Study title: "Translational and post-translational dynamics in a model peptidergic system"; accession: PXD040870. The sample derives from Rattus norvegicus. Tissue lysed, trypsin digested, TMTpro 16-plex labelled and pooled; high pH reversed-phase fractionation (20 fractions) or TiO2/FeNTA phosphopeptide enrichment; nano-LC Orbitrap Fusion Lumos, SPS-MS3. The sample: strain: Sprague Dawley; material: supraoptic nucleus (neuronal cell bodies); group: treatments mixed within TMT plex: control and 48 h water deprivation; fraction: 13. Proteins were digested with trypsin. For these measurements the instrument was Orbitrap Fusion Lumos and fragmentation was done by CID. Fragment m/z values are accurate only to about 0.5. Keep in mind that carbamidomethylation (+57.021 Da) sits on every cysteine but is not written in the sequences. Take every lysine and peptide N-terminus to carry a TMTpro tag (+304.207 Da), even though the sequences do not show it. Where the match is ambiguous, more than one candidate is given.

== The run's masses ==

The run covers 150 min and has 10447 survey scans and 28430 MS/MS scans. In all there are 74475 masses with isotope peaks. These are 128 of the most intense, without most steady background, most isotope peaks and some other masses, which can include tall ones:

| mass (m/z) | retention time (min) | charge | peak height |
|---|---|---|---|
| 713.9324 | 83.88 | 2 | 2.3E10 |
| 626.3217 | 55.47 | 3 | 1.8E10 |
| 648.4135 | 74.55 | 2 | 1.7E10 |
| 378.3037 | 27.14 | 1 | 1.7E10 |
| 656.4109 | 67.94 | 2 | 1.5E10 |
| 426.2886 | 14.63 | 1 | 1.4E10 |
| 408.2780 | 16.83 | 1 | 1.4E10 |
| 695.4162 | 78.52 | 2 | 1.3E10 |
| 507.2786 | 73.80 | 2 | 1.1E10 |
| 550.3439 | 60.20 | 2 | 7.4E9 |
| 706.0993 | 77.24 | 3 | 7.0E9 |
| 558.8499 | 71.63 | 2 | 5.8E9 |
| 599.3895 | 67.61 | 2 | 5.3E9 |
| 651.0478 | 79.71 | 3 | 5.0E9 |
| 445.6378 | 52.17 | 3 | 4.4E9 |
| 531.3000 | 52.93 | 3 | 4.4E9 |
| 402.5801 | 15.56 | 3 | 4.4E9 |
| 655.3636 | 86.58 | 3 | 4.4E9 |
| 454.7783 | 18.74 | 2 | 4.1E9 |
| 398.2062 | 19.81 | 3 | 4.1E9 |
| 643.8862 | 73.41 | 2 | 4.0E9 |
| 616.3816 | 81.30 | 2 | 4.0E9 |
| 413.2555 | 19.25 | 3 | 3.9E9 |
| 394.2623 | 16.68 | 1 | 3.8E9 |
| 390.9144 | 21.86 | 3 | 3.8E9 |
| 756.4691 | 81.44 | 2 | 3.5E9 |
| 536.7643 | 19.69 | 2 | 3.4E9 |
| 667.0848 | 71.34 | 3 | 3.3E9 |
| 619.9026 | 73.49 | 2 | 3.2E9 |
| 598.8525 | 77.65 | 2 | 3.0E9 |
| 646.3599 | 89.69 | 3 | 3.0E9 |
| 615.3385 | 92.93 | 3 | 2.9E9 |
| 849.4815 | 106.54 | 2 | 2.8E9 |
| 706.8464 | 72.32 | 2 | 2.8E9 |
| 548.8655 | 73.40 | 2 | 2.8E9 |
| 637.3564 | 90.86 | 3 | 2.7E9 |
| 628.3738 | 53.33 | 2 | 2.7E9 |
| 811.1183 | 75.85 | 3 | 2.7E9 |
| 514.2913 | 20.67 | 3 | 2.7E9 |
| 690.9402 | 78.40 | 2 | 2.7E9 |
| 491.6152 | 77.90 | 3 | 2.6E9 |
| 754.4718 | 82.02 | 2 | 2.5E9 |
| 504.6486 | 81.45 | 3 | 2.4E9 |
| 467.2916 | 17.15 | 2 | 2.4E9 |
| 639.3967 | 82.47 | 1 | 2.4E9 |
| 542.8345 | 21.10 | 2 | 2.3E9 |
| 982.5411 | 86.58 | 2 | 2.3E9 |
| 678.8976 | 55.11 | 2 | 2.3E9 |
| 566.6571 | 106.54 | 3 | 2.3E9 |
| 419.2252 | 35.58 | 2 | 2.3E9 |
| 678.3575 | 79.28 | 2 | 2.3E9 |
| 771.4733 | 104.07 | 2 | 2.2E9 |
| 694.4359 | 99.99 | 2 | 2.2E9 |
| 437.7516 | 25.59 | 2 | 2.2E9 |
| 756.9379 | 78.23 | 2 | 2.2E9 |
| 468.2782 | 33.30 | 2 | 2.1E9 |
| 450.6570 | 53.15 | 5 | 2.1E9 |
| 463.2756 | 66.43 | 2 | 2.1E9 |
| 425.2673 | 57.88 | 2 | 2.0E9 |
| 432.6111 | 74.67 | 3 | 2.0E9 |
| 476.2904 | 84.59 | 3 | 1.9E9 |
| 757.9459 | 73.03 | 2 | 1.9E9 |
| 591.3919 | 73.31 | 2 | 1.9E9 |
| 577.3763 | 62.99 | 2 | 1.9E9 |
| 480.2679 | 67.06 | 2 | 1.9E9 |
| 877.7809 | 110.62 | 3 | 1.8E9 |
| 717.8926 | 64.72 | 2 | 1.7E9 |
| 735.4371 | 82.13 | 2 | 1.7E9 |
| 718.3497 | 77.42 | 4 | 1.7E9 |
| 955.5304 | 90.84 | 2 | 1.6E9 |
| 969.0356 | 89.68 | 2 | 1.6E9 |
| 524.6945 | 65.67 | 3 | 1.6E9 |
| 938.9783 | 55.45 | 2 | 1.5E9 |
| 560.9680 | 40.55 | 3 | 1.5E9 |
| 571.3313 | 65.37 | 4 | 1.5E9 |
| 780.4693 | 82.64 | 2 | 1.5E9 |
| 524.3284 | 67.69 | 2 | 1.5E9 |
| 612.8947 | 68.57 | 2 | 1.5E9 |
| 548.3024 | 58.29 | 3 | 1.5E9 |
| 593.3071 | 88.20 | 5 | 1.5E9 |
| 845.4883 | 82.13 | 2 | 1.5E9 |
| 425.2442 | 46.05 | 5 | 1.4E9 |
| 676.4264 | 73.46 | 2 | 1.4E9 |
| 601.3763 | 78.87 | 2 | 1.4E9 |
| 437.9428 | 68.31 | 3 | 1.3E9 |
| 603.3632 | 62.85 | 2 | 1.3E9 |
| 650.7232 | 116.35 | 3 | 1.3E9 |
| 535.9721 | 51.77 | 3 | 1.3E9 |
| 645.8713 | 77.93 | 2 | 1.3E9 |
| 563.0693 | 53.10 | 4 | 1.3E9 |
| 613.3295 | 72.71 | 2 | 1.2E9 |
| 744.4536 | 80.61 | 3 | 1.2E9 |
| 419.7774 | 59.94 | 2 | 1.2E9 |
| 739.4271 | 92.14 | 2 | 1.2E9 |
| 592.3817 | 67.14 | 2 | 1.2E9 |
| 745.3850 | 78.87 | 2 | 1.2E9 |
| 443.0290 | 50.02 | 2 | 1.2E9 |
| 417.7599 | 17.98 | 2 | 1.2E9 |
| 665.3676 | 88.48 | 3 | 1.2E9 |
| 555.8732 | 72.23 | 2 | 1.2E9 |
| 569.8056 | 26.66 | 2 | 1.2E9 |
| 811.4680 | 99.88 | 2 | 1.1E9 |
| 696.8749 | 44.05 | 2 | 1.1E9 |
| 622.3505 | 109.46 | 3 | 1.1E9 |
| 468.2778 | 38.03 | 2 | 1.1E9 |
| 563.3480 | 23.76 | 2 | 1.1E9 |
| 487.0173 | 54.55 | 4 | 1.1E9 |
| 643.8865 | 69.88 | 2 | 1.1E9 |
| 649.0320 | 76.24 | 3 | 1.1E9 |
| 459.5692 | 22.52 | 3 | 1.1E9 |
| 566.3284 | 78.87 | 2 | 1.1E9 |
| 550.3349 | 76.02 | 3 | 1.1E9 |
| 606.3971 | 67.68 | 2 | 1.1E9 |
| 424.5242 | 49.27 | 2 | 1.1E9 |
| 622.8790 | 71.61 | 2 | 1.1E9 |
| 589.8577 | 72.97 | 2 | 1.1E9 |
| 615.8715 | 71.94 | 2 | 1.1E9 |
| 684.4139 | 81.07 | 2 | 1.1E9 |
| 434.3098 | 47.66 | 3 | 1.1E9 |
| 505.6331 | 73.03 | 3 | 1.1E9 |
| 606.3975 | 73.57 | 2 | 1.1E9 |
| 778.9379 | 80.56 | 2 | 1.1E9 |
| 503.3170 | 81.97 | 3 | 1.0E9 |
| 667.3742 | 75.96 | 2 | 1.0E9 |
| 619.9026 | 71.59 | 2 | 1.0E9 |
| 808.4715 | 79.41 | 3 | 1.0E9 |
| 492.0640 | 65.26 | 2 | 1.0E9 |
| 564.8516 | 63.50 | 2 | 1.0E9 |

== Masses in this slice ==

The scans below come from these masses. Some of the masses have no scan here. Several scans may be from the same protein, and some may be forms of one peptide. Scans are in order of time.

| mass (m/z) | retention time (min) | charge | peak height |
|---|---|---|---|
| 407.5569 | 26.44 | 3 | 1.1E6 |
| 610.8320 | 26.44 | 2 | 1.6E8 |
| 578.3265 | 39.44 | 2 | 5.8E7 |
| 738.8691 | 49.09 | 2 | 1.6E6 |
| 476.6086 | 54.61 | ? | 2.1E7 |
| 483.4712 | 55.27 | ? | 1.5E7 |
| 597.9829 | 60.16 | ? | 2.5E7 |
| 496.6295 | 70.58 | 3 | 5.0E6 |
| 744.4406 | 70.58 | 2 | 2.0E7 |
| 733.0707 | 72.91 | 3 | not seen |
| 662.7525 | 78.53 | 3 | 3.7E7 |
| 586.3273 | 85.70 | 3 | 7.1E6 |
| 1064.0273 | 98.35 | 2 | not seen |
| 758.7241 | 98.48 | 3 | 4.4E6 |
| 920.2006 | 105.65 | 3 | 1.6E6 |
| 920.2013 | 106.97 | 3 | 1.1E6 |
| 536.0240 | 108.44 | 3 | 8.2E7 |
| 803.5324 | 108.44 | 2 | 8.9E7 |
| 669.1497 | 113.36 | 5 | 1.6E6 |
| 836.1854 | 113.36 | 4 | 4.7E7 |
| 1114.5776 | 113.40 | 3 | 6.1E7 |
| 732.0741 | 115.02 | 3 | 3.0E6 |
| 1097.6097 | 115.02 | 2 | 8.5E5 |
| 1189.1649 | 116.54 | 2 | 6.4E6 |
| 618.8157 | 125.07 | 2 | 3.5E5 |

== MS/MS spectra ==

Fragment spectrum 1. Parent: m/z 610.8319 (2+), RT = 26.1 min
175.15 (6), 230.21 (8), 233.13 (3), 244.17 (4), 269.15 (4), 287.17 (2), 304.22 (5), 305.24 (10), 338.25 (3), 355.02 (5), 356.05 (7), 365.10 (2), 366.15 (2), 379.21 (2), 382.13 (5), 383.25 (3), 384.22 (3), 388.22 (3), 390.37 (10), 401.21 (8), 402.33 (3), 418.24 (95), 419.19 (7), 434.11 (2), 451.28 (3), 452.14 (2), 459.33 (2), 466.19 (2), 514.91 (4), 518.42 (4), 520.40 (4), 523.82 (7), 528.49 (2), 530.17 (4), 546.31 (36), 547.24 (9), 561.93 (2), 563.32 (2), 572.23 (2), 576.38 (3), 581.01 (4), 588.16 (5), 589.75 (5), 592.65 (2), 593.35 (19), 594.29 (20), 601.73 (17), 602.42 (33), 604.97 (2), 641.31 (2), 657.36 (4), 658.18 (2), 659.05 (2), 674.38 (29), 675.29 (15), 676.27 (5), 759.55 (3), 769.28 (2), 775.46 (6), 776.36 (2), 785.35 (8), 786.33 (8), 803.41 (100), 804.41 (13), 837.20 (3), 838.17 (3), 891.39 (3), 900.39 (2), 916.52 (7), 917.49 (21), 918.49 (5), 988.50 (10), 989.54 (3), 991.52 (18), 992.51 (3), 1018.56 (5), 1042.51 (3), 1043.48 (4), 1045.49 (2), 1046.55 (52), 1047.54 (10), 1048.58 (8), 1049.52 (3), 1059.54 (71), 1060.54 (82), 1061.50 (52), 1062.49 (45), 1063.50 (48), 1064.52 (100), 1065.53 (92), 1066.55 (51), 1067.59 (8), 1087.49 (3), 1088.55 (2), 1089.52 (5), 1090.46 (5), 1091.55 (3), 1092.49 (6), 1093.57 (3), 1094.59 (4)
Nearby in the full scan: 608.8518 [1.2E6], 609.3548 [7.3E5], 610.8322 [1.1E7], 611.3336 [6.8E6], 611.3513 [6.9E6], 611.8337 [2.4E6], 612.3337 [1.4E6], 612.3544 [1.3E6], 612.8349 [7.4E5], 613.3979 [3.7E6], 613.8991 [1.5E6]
Likeliest peptide: LQQENER
Match probability: 99%
From: cAMP-dependent protein kinase type II-beta regulatory subunit (Prkar2b, P12369)
Marked peaks: 175.15 y_1, 304.22 y_2, 547.24 y_4, 675.29 y_5, 546.31 b_2, 674.38 b_3, 917.49 b_5, 1046.55 b_6, 287.17 y_2-17, 401.21 y_3-17, 530.17 y_4-17, 390.37 a_1, 518.42 a_2, 775.46 a_4, 1018.56 a_6, 418.24 y_3 or b_1, 785.35 y_6-18 or b_4-18, 803.41 y_6 or b_4, 601.73 precursor-18^2, 676.27 y_5 13C, 918.49 b_5 13C, 1047.54 b_6 13C

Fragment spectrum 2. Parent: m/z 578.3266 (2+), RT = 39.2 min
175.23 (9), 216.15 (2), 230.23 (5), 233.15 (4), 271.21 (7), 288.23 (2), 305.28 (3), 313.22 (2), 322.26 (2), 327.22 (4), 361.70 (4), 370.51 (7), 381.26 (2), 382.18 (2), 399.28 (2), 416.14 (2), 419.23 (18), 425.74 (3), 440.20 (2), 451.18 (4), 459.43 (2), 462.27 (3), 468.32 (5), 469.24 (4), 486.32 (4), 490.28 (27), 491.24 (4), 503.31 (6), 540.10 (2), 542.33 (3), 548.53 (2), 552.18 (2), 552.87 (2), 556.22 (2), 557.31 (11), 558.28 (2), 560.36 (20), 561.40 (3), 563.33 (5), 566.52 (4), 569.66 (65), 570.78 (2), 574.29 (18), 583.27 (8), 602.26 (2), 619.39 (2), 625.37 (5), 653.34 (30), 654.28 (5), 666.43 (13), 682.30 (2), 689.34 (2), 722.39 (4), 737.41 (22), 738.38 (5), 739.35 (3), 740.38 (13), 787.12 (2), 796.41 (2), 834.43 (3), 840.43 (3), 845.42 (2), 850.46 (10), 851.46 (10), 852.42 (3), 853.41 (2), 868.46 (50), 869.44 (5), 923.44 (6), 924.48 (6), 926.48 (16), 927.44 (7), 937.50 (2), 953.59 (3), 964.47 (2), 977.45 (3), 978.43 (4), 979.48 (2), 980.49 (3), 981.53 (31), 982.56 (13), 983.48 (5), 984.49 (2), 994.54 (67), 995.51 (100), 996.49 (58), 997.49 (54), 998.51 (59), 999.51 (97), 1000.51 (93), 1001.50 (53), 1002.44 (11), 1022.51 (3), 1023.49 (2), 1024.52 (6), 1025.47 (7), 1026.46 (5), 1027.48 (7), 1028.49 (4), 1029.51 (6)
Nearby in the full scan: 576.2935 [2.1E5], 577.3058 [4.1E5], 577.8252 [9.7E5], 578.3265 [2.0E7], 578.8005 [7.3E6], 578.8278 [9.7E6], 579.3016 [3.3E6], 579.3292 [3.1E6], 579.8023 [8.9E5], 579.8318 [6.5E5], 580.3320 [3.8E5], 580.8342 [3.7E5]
Likeliest peptide: NAYSQIR
Match probability: 99%
From: Alpha-aminoadipic semialdehyde dehydrogenase (Aldh7a1, Q64057)
Marked peaks: 175.23 y_1, 288.23 y_2, 503.31 y_4, 666.43 y_5, 737.41 y_6, 419.23 b_1, 490.28 b_2, 653.34 b_3, 740.38 b_4, 868.46 b_5, 981.53 b_6, 271.21 y_2-17, 486.32 y_4-17, 722.39 b_4-18, 850.46 b_5-18, 964.47 b_6-17, 462.27 a_2, 625.37 a_3, 840.43 a_5, 569.66 precursor-18^2, 491.24 b_2 13C, 654.28 b_3 13C, 738.38 y_6 13C, 869.44 b_5 13C, 982.56 b_6 13C

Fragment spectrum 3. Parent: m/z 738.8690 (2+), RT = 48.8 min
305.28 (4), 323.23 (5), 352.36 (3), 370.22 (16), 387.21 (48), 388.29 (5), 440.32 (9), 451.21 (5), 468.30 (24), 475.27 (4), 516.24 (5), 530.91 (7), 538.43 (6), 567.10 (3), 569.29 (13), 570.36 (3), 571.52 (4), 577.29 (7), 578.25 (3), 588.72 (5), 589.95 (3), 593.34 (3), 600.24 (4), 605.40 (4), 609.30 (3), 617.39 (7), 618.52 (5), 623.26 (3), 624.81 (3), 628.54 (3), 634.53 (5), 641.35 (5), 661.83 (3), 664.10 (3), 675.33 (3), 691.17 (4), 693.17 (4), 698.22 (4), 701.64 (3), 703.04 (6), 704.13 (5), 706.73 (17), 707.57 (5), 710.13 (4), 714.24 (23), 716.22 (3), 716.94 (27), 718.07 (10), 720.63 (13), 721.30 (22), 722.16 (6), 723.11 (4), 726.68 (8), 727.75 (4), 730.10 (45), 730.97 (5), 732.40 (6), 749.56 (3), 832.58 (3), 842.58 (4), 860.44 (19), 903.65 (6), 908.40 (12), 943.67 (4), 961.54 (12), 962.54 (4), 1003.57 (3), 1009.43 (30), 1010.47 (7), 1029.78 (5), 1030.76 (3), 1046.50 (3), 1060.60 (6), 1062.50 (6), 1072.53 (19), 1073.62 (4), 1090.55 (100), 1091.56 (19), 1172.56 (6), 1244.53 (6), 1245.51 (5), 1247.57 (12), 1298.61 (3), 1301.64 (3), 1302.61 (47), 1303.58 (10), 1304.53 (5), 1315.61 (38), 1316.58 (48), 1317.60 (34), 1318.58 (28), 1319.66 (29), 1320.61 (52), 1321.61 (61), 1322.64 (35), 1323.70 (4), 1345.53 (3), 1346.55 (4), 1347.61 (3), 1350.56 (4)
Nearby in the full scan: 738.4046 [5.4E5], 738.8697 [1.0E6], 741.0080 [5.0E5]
Likeliest peptide: YTYQTEPDR
Match probability: 99%
From: AMP deaminase 3 (Ampd3, O09178)
Marked peaks: 387.21 y_3, 516.24 y_4, 908.40 y_7, 1009.43 y_8, 468.30 b_1, 569.29 b_2, 732.40 b_3, 860.44 b_4, 961.54 b_5, 1090.55 b_6, 1302.61 b_8, 370.22 y_3-17, 600.24 y_5-17, 714.24 b_3-18, 1072.53 b_6-18, 440.32 a_1, 1062.50 a_6, 730.10 precursor-18^2, 388.29 y_3 13C, 570.36 b_2 13C, 962.54 b_5 13C, 1010.47 y_8 13C, 1091.56 b_6 13C, 1303.58 b_8 13C

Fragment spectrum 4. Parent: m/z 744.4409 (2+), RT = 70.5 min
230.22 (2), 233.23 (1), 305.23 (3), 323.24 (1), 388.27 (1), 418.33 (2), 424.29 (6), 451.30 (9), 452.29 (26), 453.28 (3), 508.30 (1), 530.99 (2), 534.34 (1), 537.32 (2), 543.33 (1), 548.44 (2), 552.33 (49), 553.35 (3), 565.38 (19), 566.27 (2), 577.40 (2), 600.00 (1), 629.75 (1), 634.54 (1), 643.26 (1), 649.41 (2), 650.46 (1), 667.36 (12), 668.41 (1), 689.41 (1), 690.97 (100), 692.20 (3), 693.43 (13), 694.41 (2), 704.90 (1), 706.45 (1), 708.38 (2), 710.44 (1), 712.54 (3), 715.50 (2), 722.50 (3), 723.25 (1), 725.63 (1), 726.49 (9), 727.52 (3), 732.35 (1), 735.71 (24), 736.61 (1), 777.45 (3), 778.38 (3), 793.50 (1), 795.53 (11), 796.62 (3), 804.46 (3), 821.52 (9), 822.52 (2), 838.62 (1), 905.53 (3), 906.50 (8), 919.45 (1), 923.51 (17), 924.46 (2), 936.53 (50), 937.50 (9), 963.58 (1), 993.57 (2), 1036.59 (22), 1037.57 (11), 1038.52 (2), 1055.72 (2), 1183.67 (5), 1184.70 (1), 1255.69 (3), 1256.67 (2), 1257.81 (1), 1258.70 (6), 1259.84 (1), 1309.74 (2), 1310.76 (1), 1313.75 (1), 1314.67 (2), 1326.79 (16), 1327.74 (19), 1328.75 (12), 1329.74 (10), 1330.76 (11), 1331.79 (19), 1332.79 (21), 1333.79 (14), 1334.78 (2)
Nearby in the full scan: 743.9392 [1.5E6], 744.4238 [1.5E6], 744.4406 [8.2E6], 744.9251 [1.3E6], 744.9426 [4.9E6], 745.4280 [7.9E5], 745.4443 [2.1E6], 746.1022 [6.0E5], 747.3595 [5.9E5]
Likeliest peptide: FIQQDTK
Match probability: 99%
From: Annexin A2 (Anxa2, Q07936)
Marked peaks: 451.30 y_1, 552.33 y_2, 667.36 y_3, 795.53 y_4, 923.51 y_5, 1036.59 y_6, 452.29 b_1, 565.38 b_2, 693.43 b_3, 821.52 b_4, 936.53 b_5, 1037.57 b_6, 777.45 y_4-18, 778.38 y_4-17, 905.53 y_5-18, 906.50 y_5-17, 804.46 b_4-17, 424.29 a_1, 537.32 a_2, 735.71 precursor-18^2, 453.28 b_1 13C, 553.35 y_2 13C, 566.27 b_2 13C, 668.41 y_3 13C, 694.41 b_3 13C, 796.62 y_4 13C, 822.52 b_4 13C, 924.46 y_5 13C, 937.50 b_5 13C, 1038.52 b_6 13C

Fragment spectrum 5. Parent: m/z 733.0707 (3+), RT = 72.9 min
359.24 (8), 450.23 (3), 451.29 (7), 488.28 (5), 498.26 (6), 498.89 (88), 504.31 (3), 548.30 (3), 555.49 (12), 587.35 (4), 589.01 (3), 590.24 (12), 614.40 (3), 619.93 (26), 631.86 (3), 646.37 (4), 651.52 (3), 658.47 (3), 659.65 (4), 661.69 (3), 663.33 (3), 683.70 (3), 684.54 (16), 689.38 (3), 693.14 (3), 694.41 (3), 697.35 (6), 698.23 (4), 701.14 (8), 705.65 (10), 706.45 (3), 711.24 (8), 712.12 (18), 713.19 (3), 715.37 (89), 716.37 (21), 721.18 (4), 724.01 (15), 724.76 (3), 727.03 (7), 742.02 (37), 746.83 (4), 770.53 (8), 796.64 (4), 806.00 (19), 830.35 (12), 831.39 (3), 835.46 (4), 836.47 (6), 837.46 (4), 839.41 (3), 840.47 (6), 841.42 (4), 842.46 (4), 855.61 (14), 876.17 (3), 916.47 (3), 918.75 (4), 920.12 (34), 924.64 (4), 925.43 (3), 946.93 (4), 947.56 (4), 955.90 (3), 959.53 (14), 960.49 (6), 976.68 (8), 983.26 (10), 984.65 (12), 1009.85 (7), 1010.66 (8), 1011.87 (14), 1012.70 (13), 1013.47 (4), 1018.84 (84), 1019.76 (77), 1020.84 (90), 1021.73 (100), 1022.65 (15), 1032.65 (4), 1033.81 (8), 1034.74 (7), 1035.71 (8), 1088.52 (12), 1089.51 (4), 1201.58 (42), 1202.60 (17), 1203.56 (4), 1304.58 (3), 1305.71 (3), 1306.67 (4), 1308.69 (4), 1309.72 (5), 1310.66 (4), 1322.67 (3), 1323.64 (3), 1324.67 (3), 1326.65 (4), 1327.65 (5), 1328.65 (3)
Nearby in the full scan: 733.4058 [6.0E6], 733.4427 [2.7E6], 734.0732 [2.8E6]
Likeliest peptide: GKSDIEEN(+0.98)GAVEIAR
Match probability: 99%
From: cAMP-dependent protein kinase type II-beta regulatory subunit (Prkar2b, P12369)
Marked peaks: 359.24 y_3, 488.28 y_4, 587.35 y_5, 715.37 y_7, 830.35 y_8, 959.53 y_9, 1088.52 y_10, 1201.58 y_11, 498.89 b_4^2, 555.49 b_5^2, 619.93 b_6^2, 684.54 b_7^2, 742.02 b_8^2, 806.00 b_10^2, 855.61 b_11^2, 920.12 b_12^2, 1011.87 b_14^2, 716.37 y_7 13C, 831.39 y_8 13C, 960.49 y_9 13C, 1089.51 y_10 13C, 1202.60 y_11 13C

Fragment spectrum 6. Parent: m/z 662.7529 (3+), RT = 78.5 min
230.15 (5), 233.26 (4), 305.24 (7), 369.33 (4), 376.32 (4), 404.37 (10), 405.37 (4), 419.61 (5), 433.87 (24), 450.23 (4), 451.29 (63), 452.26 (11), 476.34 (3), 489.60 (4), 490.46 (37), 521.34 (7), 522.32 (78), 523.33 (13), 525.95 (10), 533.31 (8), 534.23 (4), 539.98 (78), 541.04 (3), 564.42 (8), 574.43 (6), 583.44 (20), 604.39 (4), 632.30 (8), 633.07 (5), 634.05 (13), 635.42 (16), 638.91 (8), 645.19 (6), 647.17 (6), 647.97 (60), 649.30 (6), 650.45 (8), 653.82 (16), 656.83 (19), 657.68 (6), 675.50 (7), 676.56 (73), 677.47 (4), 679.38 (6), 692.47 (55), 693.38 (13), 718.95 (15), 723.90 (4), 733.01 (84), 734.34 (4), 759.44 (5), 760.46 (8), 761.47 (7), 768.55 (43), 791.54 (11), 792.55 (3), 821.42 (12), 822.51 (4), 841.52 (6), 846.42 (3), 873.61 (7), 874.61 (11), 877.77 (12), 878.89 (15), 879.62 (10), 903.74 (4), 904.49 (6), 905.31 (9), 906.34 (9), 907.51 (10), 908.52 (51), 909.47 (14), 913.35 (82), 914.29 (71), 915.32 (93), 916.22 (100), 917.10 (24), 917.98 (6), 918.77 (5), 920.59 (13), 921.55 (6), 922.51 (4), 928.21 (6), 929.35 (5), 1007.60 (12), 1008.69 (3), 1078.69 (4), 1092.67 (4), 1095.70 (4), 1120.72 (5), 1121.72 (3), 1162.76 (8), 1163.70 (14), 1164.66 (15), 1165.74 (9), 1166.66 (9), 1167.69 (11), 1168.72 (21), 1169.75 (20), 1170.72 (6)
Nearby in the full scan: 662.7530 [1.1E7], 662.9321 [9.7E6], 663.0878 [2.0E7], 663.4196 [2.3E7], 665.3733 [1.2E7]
Likeliest peptide: KELVSEGIAK
Match probability: 99%
From: Isoaspartyl peptidase/L-asparaginase (Asrgl1, Q8VI04)
Marked peaks: 451.29 y_1, 522.32 y_2, 635.42 y_3, 692.47 y_4, 821.42 y_5, 908.52 y_6, 1007.60 y_7, 1120.72 y_8, 433.87 b_2^2, 490.46 b_3^2, 1078.69 b_4, 539.98 b_4^2, 583.44 b_5^2, 647.97 b_6^2, 676.56 b_7^2, 733.01 b_8^2, 768.55 b_9^2, 656.83 precursor-18^3, 452.26 y_1 13C, 523.33 y_2 13C, 693.38 y_4 13C, 822.51 y_5 13C, 909.47 y_6 13C, 1008.69 y_7 13C, 1121.72 y_8 13C

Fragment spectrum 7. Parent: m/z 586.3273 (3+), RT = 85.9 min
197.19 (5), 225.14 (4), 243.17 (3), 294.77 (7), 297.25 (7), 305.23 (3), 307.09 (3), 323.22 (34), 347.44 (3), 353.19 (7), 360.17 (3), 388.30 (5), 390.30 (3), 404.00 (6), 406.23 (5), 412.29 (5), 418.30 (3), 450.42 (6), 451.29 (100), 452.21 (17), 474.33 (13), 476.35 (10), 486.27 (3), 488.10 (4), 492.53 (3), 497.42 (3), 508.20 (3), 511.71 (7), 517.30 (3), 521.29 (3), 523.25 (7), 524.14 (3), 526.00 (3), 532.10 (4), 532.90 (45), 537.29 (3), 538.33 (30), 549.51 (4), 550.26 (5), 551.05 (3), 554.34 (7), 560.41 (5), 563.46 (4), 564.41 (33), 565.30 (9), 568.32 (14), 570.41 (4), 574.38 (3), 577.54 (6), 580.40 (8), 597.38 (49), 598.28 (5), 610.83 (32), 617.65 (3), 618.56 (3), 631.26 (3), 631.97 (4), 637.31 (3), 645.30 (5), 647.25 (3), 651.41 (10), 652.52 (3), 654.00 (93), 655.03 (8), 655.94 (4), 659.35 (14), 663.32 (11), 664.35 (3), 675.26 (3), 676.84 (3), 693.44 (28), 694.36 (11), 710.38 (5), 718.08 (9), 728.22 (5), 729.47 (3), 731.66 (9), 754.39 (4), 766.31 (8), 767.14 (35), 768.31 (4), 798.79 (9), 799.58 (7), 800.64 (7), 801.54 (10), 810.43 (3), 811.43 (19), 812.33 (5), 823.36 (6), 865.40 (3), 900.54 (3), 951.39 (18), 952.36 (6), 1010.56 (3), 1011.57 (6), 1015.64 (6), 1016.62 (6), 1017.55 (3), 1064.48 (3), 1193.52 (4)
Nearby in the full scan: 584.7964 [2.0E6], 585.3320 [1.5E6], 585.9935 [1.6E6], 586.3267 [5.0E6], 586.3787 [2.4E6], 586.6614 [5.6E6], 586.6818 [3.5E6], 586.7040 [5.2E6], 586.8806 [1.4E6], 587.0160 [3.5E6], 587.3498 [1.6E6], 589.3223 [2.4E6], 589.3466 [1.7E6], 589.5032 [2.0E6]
Likeliest peptide: EMEEQIEIK
Match probability: 99%
From: Ecotropic viral integration site 5-like (Evi5l, A0A0G2K1A4)
Marked peaks: 451.29 y_1, 564.41 y_2, 693.44 y_3, 823.36 b_4, 951.39 b_5, 476.35 b_5^2, 1064.48 b_6, 1193.52 b_7, 654.00 b_8^2, 406.23 a_1, 537.29 a_2, 580.40 precursor-18^3, 452.21 y_1 13C, 952.36 b_5 13C

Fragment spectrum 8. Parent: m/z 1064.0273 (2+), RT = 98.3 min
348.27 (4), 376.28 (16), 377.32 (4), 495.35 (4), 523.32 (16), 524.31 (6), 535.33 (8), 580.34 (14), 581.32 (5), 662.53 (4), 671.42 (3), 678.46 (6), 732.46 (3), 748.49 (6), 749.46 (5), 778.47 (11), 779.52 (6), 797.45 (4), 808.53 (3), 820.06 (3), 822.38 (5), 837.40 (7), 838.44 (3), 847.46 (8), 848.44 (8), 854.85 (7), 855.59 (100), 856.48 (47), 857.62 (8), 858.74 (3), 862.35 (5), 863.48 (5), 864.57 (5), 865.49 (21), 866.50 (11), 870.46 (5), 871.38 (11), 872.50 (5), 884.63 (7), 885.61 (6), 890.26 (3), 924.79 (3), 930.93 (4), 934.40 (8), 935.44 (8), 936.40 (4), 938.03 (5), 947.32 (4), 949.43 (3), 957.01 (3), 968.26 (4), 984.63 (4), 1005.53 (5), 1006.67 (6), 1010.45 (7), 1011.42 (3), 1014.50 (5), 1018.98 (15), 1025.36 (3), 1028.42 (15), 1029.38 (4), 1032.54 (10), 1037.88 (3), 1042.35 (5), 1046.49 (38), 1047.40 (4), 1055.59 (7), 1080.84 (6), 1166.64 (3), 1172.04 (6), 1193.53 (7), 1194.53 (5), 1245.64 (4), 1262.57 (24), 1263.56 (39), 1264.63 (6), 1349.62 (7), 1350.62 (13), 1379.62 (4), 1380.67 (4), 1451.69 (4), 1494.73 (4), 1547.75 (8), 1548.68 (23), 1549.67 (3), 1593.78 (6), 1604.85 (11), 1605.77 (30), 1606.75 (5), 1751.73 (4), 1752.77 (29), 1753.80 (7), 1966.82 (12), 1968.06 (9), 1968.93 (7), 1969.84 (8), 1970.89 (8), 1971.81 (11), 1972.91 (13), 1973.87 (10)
Likeliest peptide: AFGPTSPCAWNVCVTR
Match probability: 99%
From: Protein phosphatase 6, regulatory subunit 2 (Ppp6r2, A0A0G2JV49)
Marked peaks: 535.33 y_4, 748.49 y_6, 934.40 y_7, 1005.53 y_8, 1262.57 y_10, 1349.62 y_11, 1547.75 y_13, 1604.85 y_14, 1751.73 y_15, 376.28 b_1, 523.32 b_2, 580.34 b_3, 778.47 b_5, 865.49 b_6, 1193.53 b_9, 1379.62 b_10, 1752.77 b_13, 1245.64 y_10-17, 847.46 b_6-18, 348.27 a_1, 495.35 a_2, 837.40 a_6, 377.32 b_1 13C, 524.31 b_2 13C, 581.32 b_3 13C, 779.52 b_5 13C, 866.50 b_6 13C, 1194.53 b_9 13C, 1753.80 b_13 13C

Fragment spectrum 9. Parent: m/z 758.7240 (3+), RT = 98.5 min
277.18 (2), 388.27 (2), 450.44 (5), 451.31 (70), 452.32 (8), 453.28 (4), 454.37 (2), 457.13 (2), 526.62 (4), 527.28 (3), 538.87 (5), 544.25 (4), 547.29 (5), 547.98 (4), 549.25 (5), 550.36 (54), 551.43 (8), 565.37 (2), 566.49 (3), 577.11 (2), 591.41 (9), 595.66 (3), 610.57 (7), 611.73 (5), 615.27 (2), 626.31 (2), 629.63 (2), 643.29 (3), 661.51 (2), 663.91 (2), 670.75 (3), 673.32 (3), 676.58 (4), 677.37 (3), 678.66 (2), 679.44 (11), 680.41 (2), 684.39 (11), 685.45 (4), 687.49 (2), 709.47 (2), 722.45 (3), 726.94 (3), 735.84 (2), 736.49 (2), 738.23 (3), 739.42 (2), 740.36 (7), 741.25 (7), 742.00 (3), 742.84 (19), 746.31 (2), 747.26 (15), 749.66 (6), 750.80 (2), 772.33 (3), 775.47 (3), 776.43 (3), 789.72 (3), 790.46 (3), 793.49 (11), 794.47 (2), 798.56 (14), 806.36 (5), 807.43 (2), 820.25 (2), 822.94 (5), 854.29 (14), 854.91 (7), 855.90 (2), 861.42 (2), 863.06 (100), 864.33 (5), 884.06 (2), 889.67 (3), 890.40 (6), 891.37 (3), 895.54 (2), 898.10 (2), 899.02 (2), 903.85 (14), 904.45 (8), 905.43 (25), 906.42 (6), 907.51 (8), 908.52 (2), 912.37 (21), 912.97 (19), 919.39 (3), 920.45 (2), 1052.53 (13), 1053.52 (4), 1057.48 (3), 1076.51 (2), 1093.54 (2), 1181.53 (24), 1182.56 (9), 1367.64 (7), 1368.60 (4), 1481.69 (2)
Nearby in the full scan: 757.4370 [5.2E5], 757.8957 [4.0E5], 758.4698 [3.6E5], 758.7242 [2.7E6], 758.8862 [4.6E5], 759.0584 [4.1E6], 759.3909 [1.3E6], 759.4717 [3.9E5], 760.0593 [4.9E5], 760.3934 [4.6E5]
Likeliest peptide: NEEEVFEWNNEVK
Match probability: 99%
From: Alpha-aminoadipic semialdehyde dehydrogenase (Aldh7a1, Q64057)
Marked peaks: 451.31 y_1, 550.36 y_2, 679.44 y_3, 793.49 y_4, 907.51 y_5, 1093.54 y_6, 547.29 y_6^2, 806.36 b_4, 905.43 b_5, 1052.53 b_6, 1181.53 b_7, 591.41 b_7^2, 1367.64 b_8, 684.39 b_8^2, 1481.69 b_9, 798.56 b_10^2, 863.06 b_11^2, 912.37 b_12^2, 661.51 y_3-18, 775.47 y_4-18, 903.85 b_12-18^2 or b_12-17^2, 452.32 y_1 13C, 551.43 y_2 13C, 680.41 y_3 13C, 794.47 y_4 13C, 807.43 b_4 13C, 906.42 b_5 13C, 908.52 y_5 13C, 1053.52 b_6 13C, 1182.56 b_7 13C, 1368.60 b_8 13C

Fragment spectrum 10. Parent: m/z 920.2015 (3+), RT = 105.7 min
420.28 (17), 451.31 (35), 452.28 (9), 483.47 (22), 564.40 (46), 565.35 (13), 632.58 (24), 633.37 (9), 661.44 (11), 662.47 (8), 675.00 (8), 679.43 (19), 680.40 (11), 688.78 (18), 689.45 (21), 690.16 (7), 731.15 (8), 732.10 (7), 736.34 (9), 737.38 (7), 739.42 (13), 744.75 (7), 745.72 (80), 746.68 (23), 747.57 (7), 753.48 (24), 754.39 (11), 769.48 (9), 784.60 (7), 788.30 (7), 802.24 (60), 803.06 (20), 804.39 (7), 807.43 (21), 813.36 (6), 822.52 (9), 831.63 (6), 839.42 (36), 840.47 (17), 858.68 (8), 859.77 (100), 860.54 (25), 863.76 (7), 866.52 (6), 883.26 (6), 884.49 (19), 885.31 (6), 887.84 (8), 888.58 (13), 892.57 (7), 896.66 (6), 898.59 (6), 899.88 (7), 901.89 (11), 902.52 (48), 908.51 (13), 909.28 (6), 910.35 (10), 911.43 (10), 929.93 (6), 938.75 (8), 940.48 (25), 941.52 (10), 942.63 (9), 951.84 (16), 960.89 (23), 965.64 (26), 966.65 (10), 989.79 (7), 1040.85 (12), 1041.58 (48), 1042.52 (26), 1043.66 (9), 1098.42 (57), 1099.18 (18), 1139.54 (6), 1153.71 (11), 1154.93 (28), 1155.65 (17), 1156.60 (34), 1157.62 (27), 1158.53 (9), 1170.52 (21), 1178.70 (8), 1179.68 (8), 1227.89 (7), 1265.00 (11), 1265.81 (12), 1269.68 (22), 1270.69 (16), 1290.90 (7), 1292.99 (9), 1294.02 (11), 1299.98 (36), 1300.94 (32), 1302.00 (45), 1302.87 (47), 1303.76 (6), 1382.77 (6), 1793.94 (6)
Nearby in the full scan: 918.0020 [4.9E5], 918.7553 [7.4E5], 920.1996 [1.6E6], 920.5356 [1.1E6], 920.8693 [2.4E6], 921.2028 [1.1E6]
Likeliest peptide: DLKPSNLLLN(+0.98)TTCDLK
Match probability: 95%
From: Mitogen-activated protein kinase 1 (Mapk1, P63086) (or a close relative)
Marked peaks: 451.31 y_1, 564.40 y_2, 679.43 y_3, 839.42 y_4, 940.48 y_5, 1041.58 y_6, 1156.60 y_7, 1269.68 y_8, 1382.77 y_9, 1793.94 y_13, 1170.52 y_15^2, 420.28 b_1, 965.64 b_3, 483.47 b_3^2, 632.58 b_6^2, 745.72 b_8^2, 802.24 b_9^2, 859.77 b_10^2, 910.35 b_11^2, 960.89 b_12^2, 1040.85 b_13^2, 1098.42 b_14^2, 1154.93 b_15^2, 661.44 y_3-18, 1139.54 y_7-17, 739.42 y_10-18^2, 888.58 y_13-18^2, 452.28 y_1 13C, 565.35 y_2 13C, 680.40 y_3 13C, 840.47 y_4 13C, 941.52 y_5 13C, 966.65 b_3 13C, 1042.52 y_6 13C, 1157.62 y_7 13C, 1270.69 y_8 13C

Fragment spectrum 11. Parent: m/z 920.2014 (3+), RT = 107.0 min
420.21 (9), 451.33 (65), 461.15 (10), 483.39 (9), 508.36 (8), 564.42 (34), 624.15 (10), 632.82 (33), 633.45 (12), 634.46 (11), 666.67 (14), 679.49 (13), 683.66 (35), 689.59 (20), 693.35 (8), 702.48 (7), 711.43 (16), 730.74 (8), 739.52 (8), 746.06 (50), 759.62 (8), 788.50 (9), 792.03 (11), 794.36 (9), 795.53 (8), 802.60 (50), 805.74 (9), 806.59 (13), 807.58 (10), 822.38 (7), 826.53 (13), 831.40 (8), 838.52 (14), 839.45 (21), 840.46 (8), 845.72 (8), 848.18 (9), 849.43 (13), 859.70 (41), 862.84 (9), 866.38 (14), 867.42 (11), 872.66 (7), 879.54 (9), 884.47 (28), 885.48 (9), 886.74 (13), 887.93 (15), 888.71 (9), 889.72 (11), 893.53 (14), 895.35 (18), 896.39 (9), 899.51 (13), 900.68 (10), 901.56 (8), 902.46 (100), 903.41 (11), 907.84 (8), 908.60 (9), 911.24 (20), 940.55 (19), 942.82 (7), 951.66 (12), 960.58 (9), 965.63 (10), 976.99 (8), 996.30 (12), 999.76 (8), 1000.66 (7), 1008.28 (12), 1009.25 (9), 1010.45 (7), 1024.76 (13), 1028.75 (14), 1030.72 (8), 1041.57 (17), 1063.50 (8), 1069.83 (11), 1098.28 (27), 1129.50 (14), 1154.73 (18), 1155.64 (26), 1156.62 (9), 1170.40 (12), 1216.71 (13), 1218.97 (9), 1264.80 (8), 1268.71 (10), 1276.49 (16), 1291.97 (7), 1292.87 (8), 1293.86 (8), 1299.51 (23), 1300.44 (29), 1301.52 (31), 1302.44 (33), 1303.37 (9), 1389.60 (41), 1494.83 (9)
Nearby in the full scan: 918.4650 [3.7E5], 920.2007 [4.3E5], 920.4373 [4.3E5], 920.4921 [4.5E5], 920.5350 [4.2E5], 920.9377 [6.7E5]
Likeliest peptide: DLKPSN(+0.98)LLLNTTCDLK
Match probability: 50%
Other possibilities: DLKPSN(+0.98)LLINTTCDLK 50%
From: Mitogen-activated protein kinase 1 (Mapk1, P63086) (or a close relative)
Marked peaks under the best match: 451.33 y_1, 564.42 y_2, 679.49 y_3, 839.45 y_4, 940.55 y_5, 1041.57 y_6, 1155.64 y_7, 1268.71 y_8, 1494.83 y_10, 805.74 y_11^2, 849.43 y_12^2, 1170.40 y_15^2, 420.21 b_1, 965.63 b_3, 483.39 b_3^2, 1264.80 b_6, 632.82 b_6^2, 689.59 b_7^2, 746.06 b_8^2, 802.60 b_9^2, 859.70 b_10^2, 960.58 b_12^2, 1098.28 b_14^2, 1154.73 b_15^2, 822.38 y_4-17, 840.46 y_4 13C, 1156.62 y_7 13C

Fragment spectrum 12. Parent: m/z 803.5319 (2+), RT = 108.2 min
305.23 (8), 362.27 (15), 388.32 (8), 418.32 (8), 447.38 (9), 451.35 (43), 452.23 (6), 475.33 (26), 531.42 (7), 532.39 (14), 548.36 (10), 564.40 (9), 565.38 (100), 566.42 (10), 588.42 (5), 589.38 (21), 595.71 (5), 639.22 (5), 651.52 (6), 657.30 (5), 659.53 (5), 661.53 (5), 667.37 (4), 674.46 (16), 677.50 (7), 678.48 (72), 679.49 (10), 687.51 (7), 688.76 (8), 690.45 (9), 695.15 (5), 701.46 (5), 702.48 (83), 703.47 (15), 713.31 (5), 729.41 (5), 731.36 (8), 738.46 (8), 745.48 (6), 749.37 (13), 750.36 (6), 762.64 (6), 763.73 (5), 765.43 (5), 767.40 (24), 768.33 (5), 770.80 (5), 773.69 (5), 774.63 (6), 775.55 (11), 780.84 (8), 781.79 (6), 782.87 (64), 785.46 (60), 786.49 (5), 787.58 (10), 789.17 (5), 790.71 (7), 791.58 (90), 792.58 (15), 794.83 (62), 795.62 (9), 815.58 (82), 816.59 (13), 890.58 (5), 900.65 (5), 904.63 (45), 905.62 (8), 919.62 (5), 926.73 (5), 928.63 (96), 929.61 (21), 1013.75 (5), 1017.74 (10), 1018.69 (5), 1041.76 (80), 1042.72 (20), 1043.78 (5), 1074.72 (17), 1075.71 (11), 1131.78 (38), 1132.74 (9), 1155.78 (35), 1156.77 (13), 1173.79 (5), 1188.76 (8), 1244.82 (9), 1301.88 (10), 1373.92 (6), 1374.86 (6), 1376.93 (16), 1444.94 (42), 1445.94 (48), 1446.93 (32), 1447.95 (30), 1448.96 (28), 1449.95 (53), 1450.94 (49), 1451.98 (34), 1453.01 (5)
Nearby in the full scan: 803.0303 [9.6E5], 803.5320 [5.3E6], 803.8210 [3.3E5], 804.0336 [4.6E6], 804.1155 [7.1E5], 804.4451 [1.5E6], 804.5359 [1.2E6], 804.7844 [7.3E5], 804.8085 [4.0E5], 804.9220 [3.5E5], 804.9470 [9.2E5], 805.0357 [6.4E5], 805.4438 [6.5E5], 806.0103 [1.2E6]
Likeliest peptide: GLGGLILINK
Match probability: 99%
From: Isoaspartyl peptidase/L-asparaginase (Asrgl1, Q8VI04)
Marked peaks: 451.35 y_1, 565.38 y_2, 678.48 y_3, 791.58 y_4, 904.63 y_5, 1017.74 y_6, 1074.72 y_7, 1131.78 y_8, 1244.82 y_9, 362.27 b_1, 475.33 b_2, 532.39 b_3, 589.38 b_4, 702.48 b_5, 815.58 b_6, 928.63 b_7, 1041.76 b_8, 1155.78 b_9, 548.36 y_2-17, 661.53 y_3-17, 774.63 y_4-17, 447.38 a_2, 674.46 a_5, 787.58 a_6, 900.65 a_7, 1013.75 a_8, 794.83 precursor-18^2, 452.23 y_1 13C, 679.49 y_3 13C, 703.47 b_5 13C, 792.58 y_4 13C, 816.59 b_6 13C, 905.62 y_5 13C, 929.61 b_7 13C, 1018.69 y_6 13C, 1042.72 b_8 13C, 1075.71 y_7 13C, 1132.74 y_8 13C, 1156.77 b_9 13C

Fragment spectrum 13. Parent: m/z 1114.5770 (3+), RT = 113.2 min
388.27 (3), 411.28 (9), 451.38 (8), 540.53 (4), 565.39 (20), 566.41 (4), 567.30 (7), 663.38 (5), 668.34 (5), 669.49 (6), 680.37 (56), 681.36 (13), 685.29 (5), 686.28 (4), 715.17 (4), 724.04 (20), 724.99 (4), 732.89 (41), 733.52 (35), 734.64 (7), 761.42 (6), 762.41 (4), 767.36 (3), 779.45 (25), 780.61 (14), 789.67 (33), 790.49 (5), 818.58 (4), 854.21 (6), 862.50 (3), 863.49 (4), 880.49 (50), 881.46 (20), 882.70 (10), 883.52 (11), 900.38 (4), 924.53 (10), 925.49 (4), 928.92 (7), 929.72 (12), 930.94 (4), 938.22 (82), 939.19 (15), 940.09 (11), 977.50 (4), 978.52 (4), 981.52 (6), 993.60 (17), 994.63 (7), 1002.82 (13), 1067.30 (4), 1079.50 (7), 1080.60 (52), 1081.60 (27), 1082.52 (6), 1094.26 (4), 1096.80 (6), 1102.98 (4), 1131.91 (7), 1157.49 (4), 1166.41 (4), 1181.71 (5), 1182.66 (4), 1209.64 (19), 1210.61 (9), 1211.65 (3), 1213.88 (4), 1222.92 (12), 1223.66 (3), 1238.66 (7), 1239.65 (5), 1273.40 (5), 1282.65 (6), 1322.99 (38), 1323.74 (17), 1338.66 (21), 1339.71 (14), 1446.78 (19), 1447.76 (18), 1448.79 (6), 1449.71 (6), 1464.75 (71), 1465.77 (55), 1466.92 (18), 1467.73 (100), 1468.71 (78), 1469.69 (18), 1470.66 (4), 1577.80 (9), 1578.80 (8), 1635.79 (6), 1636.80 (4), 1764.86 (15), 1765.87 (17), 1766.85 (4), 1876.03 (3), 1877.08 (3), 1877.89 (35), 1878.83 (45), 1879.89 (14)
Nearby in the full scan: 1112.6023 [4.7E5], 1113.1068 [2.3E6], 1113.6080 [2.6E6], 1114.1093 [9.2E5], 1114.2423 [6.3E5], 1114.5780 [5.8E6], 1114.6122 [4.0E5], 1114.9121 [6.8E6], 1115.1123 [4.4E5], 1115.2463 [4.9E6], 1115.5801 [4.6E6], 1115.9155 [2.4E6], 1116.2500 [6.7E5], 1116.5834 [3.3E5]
Likeliest peptide: LIDDYGVEEEPAELPEGTSLTVDNK
Match probability: 99%
From: Transcriptional activator protein Pur-alpha (Fragments) (Pura, P86252)
Marked peaks: 451.38 y_1, 565.39 y_2, 680.37 y_3, 779.45 y_4, 880.49 y_5, 993.60 y_6, 1238.66 y_9, 1464.75 y_11, 732.89 y_11^2, 1577.80 y_12, 789.67 y_12^2, 938.22 y_15^2, 1002.82 y_16^2, 924.53 b_5, 981.52 b_6, 1338.66 b_9, 1467.73 b_10, 1635.79 b_12, 818.58 b_12^2, 1764.86 b_13, 1877.89 b_14, 663.38 y_3-17, 862.50 y_5-18, 863.49 y_5-17, 1322.99 b_22-18^2, 1080.60 y_7 or b_7, 1209.64 b_8 or y_20^2, 566.41 y_2 13C, 681.36 y_3 13C, 780.61 y_4 13C, 881.46 y_5 13C, 925.49 b_5 13C, 994.63 y_6 13C, 1239.65 y_9 13C, 1339.71 b_9 13C, 1465.77 y_11 13C, 1468.71 b_10 13C, 1578.80 y_12 13C, 1636.80 b_12 13C, 1765.87 b_13 13C, 1878.83 b_14 13C

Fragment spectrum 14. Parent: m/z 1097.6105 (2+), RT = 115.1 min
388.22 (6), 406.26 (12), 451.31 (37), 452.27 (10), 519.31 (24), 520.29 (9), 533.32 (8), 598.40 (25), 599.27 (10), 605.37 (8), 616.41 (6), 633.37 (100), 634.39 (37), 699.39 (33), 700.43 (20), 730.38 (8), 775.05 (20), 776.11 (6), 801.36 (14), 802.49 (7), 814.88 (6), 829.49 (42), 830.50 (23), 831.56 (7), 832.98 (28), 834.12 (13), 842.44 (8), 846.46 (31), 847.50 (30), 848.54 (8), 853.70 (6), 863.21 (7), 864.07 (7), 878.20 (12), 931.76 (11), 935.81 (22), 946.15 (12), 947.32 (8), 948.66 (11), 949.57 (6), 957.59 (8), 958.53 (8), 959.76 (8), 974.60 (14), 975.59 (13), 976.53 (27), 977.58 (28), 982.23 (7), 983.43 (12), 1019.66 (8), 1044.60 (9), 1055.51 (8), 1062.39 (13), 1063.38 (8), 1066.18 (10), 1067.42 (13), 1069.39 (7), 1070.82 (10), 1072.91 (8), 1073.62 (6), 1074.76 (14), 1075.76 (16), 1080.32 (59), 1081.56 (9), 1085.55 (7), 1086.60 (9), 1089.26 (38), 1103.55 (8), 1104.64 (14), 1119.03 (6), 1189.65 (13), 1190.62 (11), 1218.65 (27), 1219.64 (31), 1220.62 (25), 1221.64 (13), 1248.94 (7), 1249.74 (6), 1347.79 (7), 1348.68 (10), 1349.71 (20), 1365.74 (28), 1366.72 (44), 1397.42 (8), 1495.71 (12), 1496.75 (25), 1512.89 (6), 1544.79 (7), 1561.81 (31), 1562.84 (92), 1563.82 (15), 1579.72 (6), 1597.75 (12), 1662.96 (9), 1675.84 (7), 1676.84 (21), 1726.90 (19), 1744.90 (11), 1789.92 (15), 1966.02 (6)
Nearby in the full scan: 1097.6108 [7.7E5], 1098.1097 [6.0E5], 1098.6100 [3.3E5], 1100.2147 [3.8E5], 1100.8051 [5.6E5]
Likeliest peptide: TLNPVFN(+0.98)EQFTFK
Match probability: 90%
Other possibilities: TLNPVFNEQ(+0.98)FTFK 10%
From: Synaptotagmin-1 (Syt1, P21707)
Marked peaks under the best match: 451.31 y_1, 598.40 y_2, 699.39 y_3, 846.46 y_4, 974.60 y_5, 1103.55 y_6, 1218.65 y_7, 1365.74 y_8, 1561.81 y_10, 1675.84 y_11, 406.26 b_1, 519.31 b_2, 633.37 b_3, 730.38 b_4, 829.49 b_5, 976.53 b_6, 1348.68 b_9, 1495.71 b_10, 957.59 y_5-17, 1085.55 y_6-18, 1086.60 y_6-17, 1347.79 y_8-18, 1544.79 y_10-17, 616.41 b_3-17, 958.53 b_6-18, 1073.62 b_7-18, 1579.72 b_11-17, 1726.90 b_12-17, 605.37 a_3, 452.27 y_1 13C, 520.29 b_2 13C, 599.27 y_2 13C, 634.39 b_3 13C, 830.50 b_5 13C

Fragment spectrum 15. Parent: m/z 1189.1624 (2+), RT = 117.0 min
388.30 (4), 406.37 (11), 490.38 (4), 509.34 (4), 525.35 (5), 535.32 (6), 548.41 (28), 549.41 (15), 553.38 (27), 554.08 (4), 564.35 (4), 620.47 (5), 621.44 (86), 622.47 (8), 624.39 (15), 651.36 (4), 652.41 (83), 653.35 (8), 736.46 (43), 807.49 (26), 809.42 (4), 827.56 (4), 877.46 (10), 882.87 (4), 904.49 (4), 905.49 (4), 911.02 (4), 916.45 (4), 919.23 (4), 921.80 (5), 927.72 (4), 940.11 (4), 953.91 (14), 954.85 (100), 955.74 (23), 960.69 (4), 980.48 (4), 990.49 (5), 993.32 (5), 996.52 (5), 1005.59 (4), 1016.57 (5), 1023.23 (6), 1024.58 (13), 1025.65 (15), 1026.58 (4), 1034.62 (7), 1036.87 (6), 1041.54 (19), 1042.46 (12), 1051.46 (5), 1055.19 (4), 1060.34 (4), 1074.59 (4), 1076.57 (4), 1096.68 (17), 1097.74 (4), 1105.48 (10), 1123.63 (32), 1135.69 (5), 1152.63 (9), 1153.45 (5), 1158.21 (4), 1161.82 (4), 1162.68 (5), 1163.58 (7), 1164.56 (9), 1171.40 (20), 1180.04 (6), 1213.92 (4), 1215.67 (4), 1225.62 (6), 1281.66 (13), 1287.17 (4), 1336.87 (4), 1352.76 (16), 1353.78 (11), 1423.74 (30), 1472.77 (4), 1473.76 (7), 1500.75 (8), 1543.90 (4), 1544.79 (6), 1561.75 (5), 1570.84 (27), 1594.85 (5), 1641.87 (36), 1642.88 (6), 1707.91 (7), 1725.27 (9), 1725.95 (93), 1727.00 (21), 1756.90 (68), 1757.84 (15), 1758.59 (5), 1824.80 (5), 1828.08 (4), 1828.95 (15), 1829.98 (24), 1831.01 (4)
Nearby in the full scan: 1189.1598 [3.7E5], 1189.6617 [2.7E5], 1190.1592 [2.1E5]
Likeliest peptide: TFVPQFQEAAFAN(+0.98)GKL
Match probability: 99%
From: BRISC and BRCA1-A complex member 2 (Babam2, Q6P7Q1)
Marked peaks: 564.35 y_2, 621.44 y_3, 736.46 y_4, 807.49 y_5, 1025.65 y_7, 1096.68 y_8, 1225.62 y_9, 1353.78 y_10, 1500.75 y_11, 1725.95 y_13, 406.37 b_1, 553.38 b_2, 652.41 b_3, 877.46 b_5, 1024.58 b_6, 1152.63 b_7, 1281.66 b_8, 1352.76 b_9, 1423.74 b_10, 1570.84 b_11, 1641.87 b_12, 1756.90 b_13, 1123.63 b_15^2, 1707.91 y_13-18, 535.32 b_2-18, 1135.69 b_7-17, 525.35 a_2, 624.39 a_3, 996.52 a_6, 622.47 y_3 13C, 653.35 b_3 13C, 1026.58 y_7 13C, 1097.74 y_8 13C, 1153.45 b_7 13C, 1642.88 b_12 13C, 1727.00 y_13 13C, 1757.84 b_13 13C

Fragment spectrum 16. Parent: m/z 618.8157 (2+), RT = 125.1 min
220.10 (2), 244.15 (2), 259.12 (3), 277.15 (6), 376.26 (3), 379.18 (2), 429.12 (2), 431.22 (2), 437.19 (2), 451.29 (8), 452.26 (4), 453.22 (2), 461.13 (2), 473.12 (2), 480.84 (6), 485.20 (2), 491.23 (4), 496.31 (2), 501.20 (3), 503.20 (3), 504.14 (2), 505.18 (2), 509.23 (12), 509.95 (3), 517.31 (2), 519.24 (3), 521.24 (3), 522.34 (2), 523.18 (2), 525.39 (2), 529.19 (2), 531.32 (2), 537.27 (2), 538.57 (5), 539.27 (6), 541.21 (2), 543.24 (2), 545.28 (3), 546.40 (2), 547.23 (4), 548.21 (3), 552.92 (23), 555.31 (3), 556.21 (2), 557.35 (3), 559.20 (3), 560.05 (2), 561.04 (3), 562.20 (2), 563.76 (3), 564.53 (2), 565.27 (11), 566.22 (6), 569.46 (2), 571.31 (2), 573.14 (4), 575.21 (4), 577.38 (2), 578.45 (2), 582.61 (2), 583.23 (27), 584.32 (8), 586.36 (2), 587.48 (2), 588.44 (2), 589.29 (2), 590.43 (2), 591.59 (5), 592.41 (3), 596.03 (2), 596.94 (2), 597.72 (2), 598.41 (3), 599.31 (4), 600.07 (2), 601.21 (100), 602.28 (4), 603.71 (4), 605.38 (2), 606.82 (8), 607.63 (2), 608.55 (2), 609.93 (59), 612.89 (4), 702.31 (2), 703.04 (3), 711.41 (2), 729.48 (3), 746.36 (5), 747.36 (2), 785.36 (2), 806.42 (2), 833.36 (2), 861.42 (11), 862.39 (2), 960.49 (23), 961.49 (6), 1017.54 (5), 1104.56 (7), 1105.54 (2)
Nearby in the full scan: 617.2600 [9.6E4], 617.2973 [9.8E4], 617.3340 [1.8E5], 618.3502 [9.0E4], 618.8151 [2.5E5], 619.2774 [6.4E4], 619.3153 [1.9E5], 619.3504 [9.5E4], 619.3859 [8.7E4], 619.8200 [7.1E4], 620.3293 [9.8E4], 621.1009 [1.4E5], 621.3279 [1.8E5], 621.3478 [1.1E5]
Likeliest peptide: FFFDVGSN
Match probability: 99%
From: Transcriptional activator protein Pur-alpha (Fragments) (Pura, P86252)
Marked peaks: 277.15 y_3, 376.26 y_4, 491.23 y_5, 599.31 b_2, 746.36 b_3, 861.42 b_4, 960.49 b_5, 1017.54 b_6, 1104.56 b_7, 259.12 y_3-18, 571.31 a_2, 609.93 precursor-18^2, 747.36 b_3 13C, 862.39 b_4 13C, 961.49 b_5 13C, 1105.54 b_7 13C

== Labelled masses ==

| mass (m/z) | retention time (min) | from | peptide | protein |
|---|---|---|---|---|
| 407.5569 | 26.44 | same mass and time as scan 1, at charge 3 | LQQENER | Prkar2b |
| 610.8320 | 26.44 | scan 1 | LQQENER | Prkar2b |
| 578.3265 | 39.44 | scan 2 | NAYSQIR | Aldh7a1 |
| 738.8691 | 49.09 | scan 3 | YTYQTEPDR | Ampd3 |
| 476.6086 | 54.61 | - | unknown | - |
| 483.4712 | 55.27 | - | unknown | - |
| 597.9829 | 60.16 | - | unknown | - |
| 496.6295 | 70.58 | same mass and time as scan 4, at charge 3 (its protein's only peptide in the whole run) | FIQQDTK | Anxa2 (rests on one peptide) |
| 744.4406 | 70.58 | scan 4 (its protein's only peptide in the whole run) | FIQQDTK | Anxa2 (rests on one peptide) |
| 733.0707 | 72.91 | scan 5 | GKSDIEEN(+0.98)GAVEIAR | Prkar2b |
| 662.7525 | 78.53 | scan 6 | KELVSEGIAK | Asrgl1 |
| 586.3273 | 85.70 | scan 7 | EMEEQIEIK | Evi5l |
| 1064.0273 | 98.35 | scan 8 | AFGPTSPCAWNVCVTR | Ppp6r2 |
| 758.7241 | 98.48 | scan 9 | NEEEVFEWNNEVK | Aldh7a1 |
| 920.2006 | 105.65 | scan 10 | DLKPSNLLLN(+0.98)TTCDLK | Mapk1 (or a close relative) |
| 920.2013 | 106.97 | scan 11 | DLKPSN(+0.98)LLLNTTCDLK (I or L uncertain) | Mapk1 (or a close relative) |
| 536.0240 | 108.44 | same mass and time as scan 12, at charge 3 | GLGGLILINK | Asrgl1 |
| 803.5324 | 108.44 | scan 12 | GLGGLILINK | Asrgl1 |
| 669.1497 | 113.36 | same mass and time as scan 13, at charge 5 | LIDDYGVEEEPAELPEGTSLTVDNK | Pura |
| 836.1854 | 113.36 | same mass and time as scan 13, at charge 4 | LIDDYGVEEEPAELPEGTSLTVDNK | Pura |
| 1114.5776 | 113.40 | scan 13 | LIDDYGVEEEPAELPEGTSLTVDNK | Pura |
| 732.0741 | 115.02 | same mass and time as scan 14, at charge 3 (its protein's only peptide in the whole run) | TLNPVFN(+0.98)EQFTFK (site uncertain) | Syt1 (rests on one peptide) |
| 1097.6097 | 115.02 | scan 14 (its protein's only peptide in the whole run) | TLNPVFN(+0.98)EQFTFK (site uncertain) | Syt1 (rests on one peptide) |
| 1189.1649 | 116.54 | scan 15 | TFVPQFQEAAFAN(+0.98)GKL | Babam2 |
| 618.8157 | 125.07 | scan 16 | FFFDVGSN | Pura |

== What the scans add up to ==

- Scans 1 and 5: 2 peptides of cAMP-dependent protein kinase type II-beta regulatory subunit (Prkar2b, P12369). These scans cover residues 39-45 and 327-341 of its 416 residues.
- Scans 2 and 9: 2 peptides of Alpha-aminoadipic semialdehyde dehydrogenase (Aldh7a1, Q64057). These scans cover residues 352-358 and 440-452 of its 539 residues.
- Scans 6 and 12: 2 peptides of Isoaspartyl peptidase/L-asparaginase (Asrgl1, Q8VI04). These scans cover residues 43-52 and 284-293 of its 333 residues.
- Scans 13 and 16: 2 peptides of Transcriptional activator protein Pur-alpha (Fragments) (Pura, P86252). These scans cover residues 88-112 and 114-121 of its 138 residues.